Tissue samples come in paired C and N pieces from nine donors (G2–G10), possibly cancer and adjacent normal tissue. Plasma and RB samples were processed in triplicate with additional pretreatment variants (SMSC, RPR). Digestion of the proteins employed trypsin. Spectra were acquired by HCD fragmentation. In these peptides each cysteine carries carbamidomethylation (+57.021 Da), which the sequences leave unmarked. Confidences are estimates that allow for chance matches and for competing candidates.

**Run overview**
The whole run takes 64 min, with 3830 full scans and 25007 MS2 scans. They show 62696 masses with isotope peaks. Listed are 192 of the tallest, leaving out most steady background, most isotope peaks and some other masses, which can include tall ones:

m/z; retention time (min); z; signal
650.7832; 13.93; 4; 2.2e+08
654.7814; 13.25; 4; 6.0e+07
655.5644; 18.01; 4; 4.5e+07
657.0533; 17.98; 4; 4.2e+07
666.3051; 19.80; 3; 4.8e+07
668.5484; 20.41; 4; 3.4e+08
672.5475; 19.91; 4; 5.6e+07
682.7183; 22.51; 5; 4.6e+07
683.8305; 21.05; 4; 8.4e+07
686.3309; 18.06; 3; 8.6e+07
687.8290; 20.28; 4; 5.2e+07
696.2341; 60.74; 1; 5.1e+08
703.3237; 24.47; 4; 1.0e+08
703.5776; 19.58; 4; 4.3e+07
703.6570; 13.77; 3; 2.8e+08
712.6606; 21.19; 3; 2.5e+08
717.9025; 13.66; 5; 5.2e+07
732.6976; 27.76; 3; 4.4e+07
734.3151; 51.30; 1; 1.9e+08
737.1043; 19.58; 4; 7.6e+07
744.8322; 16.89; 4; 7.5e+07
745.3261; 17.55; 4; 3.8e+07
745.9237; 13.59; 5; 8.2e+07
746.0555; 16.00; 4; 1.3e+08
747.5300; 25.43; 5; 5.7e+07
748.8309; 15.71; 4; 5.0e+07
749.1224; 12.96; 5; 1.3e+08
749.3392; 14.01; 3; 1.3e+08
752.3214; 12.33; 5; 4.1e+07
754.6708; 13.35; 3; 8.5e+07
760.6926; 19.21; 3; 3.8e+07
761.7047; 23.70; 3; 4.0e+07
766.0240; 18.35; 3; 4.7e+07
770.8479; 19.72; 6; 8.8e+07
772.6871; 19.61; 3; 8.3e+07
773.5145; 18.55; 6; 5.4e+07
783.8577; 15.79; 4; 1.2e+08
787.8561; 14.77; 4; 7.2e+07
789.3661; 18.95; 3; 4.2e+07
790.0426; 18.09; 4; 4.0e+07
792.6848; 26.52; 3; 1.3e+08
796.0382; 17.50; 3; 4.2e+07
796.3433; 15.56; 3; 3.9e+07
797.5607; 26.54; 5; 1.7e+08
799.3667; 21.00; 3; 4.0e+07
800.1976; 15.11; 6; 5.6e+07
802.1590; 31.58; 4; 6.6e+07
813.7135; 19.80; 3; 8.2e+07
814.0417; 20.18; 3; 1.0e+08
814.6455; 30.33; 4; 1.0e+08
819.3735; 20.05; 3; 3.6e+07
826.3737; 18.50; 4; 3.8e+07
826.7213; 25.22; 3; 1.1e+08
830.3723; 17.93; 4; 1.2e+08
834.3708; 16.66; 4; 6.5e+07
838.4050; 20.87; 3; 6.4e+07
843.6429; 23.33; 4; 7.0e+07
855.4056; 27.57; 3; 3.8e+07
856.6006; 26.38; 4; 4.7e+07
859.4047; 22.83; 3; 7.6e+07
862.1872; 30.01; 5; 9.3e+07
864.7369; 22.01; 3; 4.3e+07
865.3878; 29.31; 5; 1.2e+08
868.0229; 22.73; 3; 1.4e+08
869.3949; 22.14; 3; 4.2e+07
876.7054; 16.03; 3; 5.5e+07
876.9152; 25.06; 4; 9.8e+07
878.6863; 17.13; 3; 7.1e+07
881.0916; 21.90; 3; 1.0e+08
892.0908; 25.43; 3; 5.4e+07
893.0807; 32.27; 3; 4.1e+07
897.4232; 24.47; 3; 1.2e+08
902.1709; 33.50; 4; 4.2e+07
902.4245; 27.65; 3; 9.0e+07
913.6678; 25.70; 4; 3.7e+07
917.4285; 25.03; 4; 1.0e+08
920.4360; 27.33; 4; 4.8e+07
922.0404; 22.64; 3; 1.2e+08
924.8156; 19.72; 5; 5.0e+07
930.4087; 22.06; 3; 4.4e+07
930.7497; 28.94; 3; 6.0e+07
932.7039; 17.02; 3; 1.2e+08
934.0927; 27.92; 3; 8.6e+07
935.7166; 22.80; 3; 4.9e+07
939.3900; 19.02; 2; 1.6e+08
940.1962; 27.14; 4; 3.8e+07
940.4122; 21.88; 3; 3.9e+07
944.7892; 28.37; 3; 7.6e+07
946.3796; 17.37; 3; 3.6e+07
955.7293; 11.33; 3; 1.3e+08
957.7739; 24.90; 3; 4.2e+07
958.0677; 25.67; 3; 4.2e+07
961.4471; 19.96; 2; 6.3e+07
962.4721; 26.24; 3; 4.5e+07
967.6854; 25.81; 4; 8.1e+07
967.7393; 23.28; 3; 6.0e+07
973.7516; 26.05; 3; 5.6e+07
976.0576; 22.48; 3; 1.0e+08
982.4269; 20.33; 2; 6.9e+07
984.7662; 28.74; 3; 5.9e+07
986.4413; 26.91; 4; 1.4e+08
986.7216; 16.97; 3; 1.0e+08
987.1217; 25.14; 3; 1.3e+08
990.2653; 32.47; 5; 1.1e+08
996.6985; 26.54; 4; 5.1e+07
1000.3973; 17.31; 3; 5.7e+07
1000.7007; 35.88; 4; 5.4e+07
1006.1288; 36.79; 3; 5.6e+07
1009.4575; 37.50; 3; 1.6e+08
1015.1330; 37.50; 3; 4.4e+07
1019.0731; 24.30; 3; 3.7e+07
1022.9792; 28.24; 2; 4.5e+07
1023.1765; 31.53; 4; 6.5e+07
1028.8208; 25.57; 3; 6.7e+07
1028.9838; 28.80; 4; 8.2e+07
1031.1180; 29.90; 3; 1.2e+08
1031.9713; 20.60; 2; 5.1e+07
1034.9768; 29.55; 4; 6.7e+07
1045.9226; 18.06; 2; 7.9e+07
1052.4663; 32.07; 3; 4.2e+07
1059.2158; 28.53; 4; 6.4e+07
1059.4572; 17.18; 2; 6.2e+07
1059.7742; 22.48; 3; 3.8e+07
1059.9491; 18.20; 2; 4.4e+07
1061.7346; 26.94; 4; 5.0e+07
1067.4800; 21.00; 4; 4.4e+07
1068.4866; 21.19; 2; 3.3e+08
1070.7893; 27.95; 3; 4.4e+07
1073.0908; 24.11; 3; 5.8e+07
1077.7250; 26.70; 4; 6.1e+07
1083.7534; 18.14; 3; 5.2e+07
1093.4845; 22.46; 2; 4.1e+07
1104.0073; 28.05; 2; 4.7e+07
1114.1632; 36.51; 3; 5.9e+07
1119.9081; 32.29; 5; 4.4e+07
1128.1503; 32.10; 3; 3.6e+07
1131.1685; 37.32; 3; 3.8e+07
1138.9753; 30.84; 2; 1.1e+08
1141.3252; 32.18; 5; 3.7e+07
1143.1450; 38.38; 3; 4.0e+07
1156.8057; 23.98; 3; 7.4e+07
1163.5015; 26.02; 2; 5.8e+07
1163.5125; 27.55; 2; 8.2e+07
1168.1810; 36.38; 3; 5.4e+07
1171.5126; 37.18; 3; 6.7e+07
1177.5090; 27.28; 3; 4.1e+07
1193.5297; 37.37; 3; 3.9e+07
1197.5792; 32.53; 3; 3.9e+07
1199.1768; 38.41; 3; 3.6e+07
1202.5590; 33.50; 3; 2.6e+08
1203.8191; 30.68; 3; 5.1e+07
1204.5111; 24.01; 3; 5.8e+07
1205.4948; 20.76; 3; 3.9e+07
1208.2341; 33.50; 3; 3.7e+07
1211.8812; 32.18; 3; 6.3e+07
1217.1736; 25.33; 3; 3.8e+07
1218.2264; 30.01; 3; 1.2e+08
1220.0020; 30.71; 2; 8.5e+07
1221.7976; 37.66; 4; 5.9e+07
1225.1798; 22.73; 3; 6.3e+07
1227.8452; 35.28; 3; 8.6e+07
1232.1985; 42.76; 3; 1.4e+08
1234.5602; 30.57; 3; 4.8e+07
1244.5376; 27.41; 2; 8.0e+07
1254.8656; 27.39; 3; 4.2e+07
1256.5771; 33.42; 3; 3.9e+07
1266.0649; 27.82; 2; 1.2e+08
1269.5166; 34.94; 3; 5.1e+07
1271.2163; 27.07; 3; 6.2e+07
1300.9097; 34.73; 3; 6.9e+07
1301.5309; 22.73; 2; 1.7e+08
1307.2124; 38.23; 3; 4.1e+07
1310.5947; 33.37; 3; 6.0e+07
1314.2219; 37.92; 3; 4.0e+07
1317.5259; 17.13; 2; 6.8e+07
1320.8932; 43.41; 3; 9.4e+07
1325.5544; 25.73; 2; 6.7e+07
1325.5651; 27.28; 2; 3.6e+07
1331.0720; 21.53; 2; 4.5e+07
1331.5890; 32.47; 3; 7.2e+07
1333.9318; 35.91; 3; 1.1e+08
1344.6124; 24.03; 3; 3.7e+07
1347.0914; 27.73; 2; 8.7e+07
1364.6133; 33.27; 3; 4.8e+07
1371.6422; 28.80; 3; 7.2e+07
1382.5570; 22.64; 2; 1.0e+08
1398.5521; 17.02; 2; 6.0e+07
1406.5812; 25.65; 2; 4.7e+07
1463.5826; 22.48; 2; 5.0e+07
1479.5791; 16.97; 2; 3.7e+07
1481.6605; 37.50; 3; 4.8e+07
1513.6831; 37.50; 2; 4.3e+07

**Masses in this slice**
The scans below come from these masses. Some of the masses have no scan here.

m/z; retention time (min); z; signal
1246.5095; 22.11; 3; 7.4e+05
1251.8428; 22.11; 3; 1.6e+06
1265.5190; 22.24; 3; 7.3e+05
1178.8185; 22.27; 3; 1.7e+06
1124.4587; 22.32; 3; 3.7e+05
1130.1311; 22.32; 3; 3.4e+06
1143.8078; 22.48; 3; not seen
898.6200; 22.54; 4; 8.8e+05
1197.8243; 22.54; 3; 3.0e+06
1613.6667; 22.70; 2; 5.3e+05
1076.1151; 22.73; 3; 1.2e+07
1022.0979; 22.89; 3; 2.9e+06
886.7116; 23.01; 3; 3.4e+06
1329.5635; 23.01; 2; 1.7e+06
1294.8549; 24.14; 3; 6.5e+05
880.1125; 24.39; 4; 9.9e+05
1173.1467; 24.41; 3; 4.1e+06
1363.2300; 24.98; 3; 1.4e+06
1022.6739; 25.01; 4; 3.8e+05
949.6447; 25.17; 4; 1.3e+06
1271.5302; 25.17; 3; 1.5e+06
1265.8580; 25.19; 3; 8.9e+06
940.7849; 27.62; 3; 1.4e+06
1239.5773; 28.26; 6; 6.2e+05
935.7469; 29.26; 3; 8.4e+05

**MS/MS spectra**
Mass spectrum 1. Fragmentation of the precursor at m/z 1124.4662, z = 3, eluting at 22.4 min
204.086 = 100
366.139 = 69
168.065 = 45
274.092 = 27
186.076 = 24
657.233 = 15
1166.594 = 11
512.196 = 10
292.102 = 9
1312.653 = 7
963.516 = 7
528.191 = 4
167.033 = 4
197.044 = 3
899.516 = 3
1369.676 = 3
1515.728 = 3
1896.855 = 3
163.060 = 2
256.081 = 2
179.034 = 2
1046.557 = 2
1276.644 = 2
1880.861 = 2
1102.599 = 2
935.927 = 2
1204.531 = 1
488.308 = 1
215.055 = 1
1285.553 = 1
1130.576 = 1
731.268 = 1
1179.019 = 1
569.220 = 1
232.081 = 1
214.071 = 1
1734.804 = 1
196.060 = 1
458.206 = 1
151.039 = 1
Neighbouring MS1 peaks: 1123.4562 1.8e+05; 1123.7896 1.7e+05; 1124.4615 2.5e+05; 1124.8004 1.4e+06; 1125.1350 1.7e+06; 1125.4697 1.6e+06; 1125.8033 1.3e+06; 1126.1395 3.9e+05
Putative peptide: no confident match

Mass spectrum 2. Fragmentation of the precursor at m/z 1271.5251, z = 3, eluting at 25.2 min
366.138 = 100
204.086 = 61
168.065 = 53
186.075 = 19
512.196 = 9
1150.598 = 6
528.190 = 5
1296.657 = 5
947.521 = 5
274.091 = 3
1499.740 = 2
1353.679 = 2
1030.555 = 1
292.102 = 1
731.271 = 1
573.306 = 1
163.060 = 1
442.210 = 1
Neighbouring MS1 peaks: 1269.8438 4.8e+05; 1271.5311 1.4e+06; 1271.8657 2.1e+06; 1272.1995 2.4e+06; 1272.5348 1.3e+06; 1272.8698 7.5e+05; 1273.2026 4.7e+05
Putative peptide: not identified

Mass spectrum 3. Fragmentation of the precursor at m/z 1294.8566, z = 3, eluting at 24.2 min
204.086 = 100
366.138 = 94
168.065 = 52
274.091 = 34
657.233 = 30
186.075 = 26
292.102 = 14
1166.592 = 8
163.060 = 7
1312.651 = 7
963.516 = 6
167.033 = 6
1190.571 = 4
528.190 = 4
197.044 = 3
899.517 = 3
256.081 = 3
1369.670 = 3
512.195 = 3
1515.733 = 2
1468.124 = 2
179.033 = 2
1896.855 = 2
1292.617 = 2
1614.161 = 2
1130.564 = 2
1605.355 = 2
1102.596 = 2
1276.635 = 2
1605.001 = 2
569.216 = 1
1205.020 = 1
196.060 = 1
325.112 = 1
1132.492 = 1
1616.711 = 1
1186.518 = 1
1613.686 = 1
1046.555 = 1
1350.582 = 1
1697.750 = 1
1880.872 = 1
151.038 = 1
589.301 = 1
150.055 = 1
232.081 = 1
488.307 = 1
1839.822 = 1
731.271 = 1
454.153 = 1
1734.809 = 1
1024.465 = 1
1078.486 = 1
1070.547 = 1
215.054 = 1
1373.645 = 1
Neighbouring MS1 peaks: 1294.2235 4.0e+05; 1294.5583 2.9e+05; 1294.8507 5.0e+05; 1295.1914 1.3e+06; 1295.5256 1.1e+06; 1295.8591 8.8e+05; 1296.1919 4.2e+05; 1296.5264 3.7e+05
Putative peptide: N(+2919.04)M(+15.99)TLLVEK
Est. probability: 90%
Annotated peaks: 204.086 (oxonium HexNAc) | 366.138 (oxonium HexHexNAc) | 168.065 (oxonium HexNAc-2H2O) | 274.091 (oxonium NeuAc-H2O) | 657.233 (oxonium HexHexNAcNeuAc) | 186.075 (oxonium HexNAc-H2O) | 292.102 (oxonium NeuAc) | 1166.592 (Y1) | 1312.651 (Y1+Fuc) | 963.516 (Y0) | 528.190 (oxonium Hex2HexNAc) | 1369.670 (Y2) | 512.195 (oxonium HexHexNAcFuc) | 1515.733 (Y2+Fuc) | 589.301 (b5) | 488.307 (y4)

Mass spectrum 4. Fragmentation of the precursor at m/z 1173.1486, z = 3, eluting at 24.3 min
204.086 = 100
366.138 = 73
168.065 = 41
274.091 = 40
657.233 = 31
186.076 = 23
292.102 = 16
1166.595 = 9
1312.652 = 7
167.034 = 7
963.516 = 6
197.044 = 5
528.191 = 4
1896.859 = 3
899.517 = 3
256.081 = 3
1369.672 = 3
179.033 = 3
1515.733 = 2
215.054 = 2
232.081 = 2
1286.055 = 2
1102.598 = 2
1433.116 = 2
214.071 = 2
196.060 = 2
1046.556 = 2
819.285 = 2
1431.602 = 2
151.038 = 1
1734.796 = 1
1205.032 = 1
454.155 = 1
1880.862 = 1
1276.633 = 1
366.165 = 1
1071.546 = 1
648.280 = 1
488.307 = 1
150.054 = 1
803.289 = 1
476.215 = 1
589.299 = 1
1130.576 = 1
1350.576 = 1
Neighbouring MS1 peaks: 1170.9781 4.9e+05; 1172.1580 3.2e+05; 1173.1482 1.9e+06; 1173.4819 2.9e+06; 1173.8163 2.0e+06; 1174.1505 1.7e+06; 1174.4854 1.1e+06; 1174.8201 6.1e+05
Putative peptide: N(+2553.91)M(+15.99)TLLVEK
Est. probability: 90%
Annotated peaks: 204.086 (oxonium HexNAc) | 366.138 (oxonium HexHexNAc) | 168.065 (oxonium HexNAc-2H2O) | 274.091 (oxonium NeuAc-H2O) | 657.233 (oxonium HexHexNAcNeuAc) | 186.076 (oxonium HexNAc-H2O) | 292.102 (oxonium NeuAc) | 1166.595 (Y1) | 1312.652 (Y1+Fuc) | 963.516 (Y0) | 528.191 (oxonium Hex2HexNAc) | 1369.672 (Y2) | 1515.733 (Y2+Fuc) | 488.307 (y4) | 476.215 (b4) | 589.299 (b5)

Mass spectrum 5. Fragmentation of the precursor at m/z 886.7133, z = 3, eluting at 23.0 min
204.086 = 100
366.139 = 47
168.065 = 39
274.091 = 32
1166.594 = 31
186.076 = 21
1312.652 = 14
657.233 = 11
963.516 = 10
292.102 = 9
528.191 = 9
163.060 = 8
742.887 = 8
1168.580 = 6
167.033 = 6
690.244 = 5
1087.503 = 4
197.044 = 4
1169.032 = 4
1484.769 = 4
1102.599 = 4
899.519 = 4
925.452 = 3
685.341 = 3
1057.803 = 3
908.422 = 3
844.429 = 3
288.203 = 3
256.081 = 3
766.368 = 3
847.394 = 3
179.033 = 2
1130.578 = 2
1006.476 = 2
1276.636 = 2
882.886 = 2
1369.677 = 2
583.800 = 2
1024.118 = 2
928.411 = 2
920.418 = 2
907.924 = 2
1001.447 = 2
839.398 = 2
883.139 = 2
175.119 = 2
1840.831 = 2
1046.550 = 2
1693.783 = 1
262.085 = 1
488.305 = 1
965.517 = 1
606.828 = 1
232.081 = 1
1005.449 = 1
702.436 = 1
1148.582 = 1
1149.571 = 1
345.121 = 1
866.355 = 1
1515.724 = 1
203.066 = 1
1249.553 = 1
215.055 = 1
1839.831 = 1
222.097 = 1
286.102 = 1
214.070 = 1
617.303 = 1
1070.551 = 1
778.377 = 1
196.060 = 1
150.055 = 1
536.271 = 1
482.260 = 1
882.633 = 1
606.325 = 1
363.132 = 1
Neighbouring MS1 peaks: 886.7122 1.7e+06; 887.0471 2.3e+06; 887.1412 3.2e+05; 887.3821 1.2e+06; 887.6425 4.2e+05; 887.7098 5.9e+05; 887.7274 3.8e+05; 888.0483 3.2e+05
Putative peptide: N(+1694.60)M(+15.99)TLLVEK
Est. probability: 90%
Annotated peaks: 204.086 (oxonium HexNAc) | 366.139 (oxonium HexHexNAc) | 168.065 (oxonium HexNAc-2H2O) | 274.091 (oxonium NeuAc-H2O) | 1166.594 (Y1) | 186.076 (oxonium HexNAc-H2O) | 1312.652 (Y1+Fuc) | 657.233 (oxonium HexHexNAcNeuAc) | 963.516 (Y0) | 292.102 (oxonium NeuAc) | 528.191 (oxonium Hex2HexNAc) | 685.341 (Y2^2+) | 766.368 (Y3^2+) | 847.394 (Y4^2+) | 1369.677 (Y2) | 583.800 (Y1^2+) | 928.411 (Y5^2+) | 1693.783 (Y4) | 262.085 (b2) | 488.305 (y4) | 702.436 (y6) | 345.121 (b3-H2O) | 1515.724 (Y2+Fuc) | 482.260 (Y0^2+) | 363.132 (b3)

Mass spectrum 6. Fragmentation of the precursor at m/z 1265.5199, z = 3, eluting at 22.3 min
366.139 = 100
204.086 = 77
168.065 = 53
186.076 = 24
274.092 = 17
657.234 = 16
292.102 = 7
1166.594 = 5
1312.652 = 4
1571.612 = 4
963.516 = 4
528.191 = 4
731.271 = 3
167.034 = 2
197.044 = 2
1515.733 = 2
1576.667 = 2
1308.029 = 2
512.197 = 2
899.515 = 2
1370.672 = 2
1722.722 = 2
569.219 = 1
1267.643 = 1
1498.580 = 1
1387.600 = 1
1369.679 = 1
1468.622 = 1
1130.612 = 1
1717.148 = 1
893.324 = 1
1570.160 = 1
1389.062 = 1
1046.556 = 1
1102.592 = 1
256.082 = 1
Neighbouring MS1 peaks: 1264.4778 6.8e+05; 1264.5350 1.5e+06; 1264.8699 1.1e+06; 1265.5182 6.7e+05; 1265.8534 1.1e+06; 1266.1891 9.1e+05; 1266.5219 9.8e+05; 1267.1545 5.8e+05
Putative peptide: no reliable match

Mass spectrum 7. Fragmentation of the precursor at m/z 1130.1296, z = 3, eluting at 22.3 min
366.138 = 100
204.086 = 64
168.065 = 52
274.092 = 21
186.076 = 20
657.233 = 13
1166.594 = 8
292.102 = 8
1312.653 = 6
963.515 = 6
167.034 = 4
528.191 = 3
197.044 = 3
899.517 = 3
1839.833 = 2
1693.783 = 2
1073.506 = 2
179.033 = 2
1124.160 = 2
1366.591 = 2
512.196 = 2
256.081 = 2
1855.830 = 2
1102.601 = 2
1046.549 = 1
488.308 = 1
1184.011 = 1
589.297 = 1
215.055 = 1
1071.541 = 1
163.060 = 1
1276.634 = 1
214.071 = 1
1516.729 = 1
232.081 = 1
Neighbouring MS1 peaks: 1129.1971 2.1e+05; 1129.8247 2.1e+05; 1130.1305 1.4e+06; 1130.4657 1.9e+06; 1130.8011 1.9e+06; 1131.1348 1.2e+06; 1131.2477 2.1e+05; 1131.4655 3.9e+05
Putative peptide: N(+2424.87)M(+15.99)TLLVEK
Est. probability: 90%
Annotated peaks: 366.138 (oxonium HexHexNAc) | 204.086 (oxonium HexNAc) | 168.065 (oxonium HexNAc-2H2O) | 274.092 (oxonium NeuAc-H2O) | 186.076 (oxonium HexNAc-H2O) | 657.233 (oxonium HexHexNAcNeuAc) | 1166.594 (Y1) | 292.102 (oxonium NeuAc) | 1312.653 (Y1+Fuc) | 963.515 (Y0) | 528.191 (oxonium Hex2HexNAc) | 1693.783 (Y4) | 512.196 (oxonium HexHexNAcFuc) | 1855.830 (Y5) | 488.308 (y4) | 589.297 (b5)

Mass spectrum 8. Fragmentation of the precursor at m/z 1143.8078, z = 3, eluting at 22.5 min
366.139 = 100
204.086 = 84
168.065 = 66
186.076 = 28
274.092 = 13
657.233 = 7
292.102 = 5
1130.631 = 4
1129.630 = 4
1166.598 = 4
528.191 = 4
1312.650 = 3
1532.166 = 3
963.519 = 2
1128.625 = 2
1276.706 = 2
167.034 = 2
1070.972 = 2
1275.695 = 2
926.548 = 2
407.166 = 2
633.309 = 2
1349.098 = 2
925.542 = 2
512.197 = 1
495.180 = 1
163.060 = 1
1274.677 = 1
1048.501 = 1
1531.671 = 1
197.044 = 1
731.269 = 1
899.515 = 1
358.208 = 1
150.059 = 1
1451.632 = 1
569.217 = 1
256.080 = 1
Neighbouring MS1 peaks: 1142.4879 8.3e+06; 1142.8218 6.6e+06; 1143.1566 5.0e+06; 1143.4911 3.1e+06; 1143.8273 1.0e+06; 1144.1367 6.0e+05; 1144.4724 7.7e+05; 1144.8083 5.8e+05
Putative peptide: not identified

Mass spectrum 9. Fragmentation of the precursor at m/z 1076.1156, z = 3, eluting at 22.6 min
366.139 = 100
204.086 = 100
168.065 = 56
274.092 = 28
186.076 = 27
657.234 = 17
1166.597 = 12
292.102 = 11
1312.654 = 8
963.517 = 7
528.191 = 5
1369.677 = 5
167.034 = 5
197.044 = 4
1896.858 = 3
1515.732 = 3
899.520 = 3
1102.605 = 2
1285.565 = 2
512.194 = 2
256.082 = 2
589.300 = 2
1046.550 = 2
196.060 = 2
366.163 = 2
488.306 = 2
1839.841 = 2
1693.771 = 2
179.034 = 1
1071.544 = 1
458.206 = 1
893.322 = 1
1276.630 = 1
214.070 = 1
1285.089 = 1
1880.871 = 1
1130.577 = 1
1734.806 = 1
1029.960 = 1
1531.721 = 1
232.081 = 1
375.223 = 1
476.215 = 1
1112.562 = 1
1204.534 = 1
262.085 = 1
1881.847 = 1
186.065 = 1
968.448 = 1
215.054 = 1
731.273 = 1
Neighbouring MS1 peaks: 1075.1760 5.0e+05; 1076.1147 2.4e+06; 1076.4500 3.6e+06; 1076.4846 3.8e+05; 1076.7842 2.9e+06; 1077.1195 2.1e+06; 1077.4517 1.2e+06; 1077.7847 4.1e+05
Putative peptide: N(+2262.81)M(+15.99)TLLVEK
Est. probability: 90%
Annotated peaks: 366.139 (oxonium HexHexNAc) | 204.086 (oxonium HexNAc) | 168.065 (oxonium HexNAc-2H2O) | 274.092 (oxonium NeuAc-H2O) | 186.076 (oxonium HexNAc-H2O) | 657.234 (oxonium HexHexNAcNeuAc) | 1166.597 (Y1) | 292.102 (oxonium NeuAc) | 1312.654 (Y1+Fuc) | 963.517 (Y0) | 528.191 (oxonium Hex2HexNAc) | 1369.677 (Y2) | 1515.732 (Y2+Fuc) | 512.194 (oxonium HexHexNAcFuc) | 589.300 (b5) | 488.306 (y4) | 1693.771 (Y4) | 458.206 (b4-H2O) | 1531.721 (Y3) | 375.223 (y3) | 476.215 (b4) | 262.085 (b2)

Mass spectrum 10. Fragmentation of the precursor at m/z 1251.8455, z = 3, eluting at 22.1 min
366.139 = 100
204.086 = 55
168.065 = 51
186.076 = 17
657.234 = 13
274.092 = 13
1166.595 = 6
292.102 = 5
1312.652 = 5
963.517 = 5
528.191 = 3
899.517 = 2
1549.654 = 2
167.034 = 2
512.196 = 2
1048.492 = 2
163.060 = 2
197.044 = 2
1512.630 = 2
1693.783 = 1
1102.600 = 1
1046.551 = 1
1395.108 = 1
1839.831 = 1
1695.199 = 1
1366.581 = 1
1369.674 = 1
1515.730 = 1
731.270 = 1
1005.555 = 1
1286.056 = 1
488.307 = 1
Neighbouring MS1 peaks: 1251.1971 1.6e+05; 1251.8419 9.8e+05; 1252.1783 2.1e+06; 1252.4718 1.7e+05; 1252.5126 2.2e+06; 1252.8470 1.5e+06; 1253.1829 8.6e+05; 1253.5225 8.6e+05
Putative peptide: no reliable match

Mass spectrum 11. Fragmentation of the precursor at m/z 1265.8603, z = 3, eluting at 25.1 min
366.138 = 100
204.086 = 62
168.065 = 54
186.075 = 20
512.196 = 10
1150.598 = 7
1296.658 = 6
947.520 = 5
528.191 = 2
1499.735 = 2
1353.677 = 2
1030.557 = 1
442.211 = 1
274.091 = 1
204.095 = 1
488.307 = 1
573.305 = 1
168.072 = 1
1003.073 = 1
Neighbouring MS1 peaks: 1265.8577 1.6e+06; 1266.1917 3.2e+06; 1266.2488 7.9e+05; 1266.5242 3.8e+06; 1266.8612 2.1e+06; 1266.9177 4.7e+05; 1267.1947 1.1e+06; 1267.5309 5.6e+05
Putative peptide: NMTLLVEK with an N-glycan of about 2848 Da, composition not settled
Est. probability: 90%
Annotated peaks: 366.138 (oxonium HexHexNAc) | 204.086 (oxonium HexNAc) | 168.065 (oxonium HexNAc-2H2O) | 186.075 (oxonium HexNAc-H2O) | 512.196 (oxonium HexHexNAcFuc) | 1150.598 (Y1) | 1296.658 (Y1+Fuc) | 947.520 (Y0) | 528.191 (oxonium Hex2HexNAc) | 1499.735 (Y2+Fuc) | 1353.677 (Y2) | 442.211 (b4-H2O) | 488.307 (y4) | 573.305 (b5)

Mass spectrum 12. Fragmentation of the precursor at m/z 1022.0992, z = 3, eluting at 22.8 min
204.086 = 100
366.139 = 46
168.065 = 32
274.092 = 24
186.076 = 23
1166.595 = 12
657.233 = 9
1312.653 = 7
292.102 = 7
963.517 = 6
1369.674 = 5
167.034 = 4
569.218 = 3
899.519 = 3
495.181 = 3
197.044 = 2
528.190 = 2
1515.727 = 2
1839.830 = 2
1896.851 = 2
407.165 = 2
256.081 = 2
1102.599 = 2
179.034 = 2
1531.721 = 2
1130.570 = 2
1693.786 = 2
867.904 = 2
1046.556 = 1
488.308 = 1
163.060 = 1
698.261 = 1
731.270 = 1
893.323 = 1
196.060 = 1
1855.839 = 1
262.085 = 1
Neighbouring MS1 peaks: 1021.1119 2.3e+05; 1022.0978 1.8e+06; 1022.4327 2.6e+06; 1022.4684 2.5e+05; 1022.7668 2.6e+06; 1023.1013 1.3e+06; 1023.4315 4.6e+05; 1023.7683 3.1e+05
Putative peptide: N(+2100.76)M(+15.99)TLLVEK
Est. probability: 90%
Annotated peaks: 204.086 (oxonium HexNAc) | 366.139 (oxonium HexHexNAc) | 168.065 (oxonium HexNAc-2H2O) | 274.092 (oxonium NeuAc-H2O) | 186.076 (oxonium HexNAc-H2O) | 1166.595 (Y1) | 657.233 (oxonium HexHexNAcNeuAc) | 1312.653 (Y1+Fuc) | 292.102 (oxonium NeuAc) | 963.517 (Y0) | 1369.674 (Y2) | 528.190 (oxonium Hex2HexNAc) | 1515.727 (Y2+Fuc) | 1531.721 (Y3) | 1693.786 (Y4) | 488.308 (y4) | 1855.839 (Y5) | 262.085 (b2)

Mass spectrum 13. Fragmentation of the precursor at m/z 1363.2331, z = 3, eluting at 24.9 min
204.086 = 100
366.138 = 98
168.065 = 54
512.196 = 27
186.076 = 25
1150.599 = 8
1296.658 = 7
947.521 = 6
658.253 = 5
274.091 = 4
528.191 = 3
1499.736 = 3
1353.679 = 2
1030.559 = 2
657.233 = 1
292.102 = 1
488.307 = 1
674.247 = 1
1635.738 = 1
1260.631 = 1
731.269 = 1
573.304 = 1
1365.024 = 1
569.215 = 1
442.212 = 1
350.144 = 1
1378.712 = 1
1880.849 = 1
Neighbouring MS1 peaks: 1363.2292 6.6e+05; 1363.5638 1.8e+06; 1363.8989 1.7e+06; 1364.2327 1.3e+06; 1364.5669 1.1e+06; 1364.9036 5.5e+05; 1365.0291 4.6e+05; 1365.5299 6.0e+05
Putative peptide: NMTLLVEK with an N-glycan of about 3139 Da, composition not settled, taking the precursor as the M+1 isotope peak
Est. probability: 90%
Annotated peaks: 204.086 (oxonium HexNAc) | 366.138 (oxonium HexHexNAc) | 168.065 (oxonium HexNAc-2H2O) | 512.196 (oxonium HexHexNAcFuc) | 186.076 (oxonium HexNAc-H2O) | 1150.599 (Y1) | 1296.658 (Y1+Fuc) | 947.521 (Y0) | 274.091 (oxonium NeuAc-H2O) | 528.191 (oxonium Hex2HexNAc) | 1499.736 (Y2+Fuc) | 1353.679 (Y2) | 657.233 (oxonium HexHexNAcNeuAc) | 292.102 (oxonium NeuAc) | 488.307 (y4) | 573.304 (b5) | 442.212 (b4-H2O)

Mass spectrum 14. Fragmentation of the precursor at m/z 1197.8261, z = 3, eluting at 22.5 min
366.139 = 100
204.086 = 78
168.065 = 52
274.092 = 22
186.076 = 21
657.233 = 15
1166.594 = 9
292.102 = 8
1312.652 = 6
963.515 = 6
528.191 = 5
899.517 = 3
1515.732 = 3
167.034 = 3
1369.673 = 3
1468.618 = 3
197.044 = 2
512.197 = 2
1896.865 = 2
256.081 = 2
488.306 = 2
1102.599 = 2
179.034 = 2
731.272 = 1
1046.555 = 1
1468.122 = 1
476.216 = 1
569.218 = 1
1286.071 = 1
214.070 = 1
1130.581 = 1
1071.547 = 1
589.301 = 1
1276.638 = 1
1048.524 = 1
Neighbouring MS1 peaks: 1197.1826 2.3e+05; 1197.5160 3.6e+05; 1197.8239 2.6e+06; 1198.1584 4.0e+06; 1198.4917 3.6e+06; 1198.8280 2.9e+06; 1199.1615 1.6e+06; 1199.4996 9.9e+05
Putative peptide: N(+2627.95)M(+15.99)TLLVEK
Est. probability: 90%
Annotated peaks: 366.139 (oxonium HexHexNAc) | 204.086 (oxonium HexNAc) | 168.065 (oxonium HexNAc-2H2O) | 274.092 (oxonium NeuAc-H2O) | 186.076 (oxonium HexNAc-H2O) | 657.233 (oxonium HexHexNAcNeuAc) | 1166.594 (Y1) | 292.102 (oxonium NeuAc) | 1312.652 (Y1+Fuc) | 963.515 (Y0) | 528.191 (oxonium Hex2HexNAc) | 1515.732 (Y2+Fuc) | 1369.673 (Y2) | 512.197 (oxonium HexHexNAcFuc) | 488.306 (y4) | 476.216 (b4) | 589.301 (b5)

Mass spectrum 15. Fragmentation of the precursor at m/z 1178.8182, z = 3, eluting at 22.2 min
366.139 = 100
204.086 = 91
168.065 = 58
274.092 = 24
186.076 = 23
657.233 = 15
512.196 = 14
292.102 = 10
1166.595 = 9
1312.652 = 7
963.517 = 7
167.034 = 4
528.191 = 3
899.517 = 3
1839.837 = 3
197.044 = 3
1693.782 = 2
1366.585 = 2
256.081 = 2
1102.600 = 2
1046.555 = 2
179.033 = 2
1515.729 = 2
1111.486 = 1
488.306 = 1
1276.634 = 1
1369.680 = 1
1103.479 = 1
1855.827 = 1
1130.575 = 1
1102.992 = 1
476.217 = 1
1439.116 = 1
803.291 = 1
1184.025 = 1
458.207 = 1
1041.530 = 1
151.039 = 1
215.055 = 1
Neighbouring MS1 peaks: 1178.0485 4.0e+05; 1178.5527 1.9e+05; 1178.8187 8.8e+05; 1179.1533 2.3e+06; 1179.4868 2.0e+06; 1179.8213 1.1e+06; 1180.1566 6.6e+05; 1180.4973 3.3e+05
Putative peptide: unknown

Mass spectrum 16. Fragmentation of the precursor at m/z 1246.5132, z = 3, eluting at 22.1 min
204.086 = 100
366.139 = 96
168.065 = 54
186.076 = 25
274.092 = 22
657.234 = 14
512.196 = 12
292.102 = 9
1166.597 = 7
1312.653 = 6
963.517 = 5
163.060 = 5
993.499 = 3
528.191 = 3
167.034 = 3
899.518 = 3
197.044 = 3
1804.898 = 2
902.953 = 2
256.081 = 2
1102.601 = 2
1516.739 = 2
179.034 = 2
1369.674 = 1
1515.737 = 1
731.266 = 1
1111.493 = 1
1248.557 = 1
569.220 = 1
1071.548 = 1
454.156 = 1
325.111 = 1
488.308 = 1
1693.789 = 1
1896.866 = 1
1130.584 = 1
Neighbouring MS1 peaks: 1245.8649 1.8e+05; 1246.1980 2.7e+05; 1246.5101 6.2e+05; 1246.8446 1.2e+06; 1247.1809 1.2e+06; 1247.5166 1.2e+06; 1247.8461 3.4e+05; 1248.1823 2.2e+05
Putative peptide: unidentified

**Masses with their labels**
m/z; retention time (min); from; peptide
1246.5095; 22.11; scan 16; not assigned
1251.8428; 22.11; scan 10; not assigned
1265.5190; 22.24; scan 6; not assigned
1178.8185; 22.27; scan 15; not assigned
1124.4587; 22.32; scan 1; not assigned
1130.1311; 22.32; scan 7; N(+2424.87)M(+15.99)TLLVEK
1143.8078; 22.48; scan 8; not assigned
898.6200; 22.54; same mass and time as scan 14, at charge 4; N(+2627.95)M(+15.99)TLLVEK
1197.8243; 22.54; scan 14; N(+2627.95)M(+15.99)TLLVEK
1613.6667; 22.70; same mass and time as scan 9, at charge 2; N(+2262.81)M(+15.99)TLLVEK
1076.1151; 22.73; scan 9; N(+2262.81)M(+15.99)TLLVEK
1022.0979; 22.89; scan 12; N(+2100.76)M(+15.99)TLLVEK
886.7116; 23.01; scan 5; N(+1694.60)M(+15.99)TLLVEK
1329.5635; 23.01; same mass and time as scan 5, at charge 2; N(+1694.60)M(+15.99)TLLVEK
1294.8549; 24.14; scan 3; N(+2919.04)M(+15.99)TLLVEK
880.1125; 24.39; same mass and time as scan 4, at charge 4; N(+2553.91)M(+15.99)TLLVEK
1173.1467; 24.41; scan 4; N(+2553.91)M(+15.99)TLLVEK
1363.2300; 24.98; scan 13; NMTLLVEK, glycosylated (about 3139 Da of glycan, composition uncertain), taking the precursor as the M+1 isotope peak
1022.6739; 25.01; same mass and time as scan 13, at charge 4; NMTLLVEK carrying about 3139 Da of N-glycan of unsettled composition, taking the precursor as the M+1 isotope peak
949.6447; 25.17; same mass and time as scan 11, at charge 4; NMTLLVEK, glycosylated (about 2848 Da of glycan, composition uncertain)
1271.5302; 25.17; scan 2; not assigned
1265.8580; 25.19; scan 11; NMTLLVEK plus an N-glycan near 2848 Da; its composition is open
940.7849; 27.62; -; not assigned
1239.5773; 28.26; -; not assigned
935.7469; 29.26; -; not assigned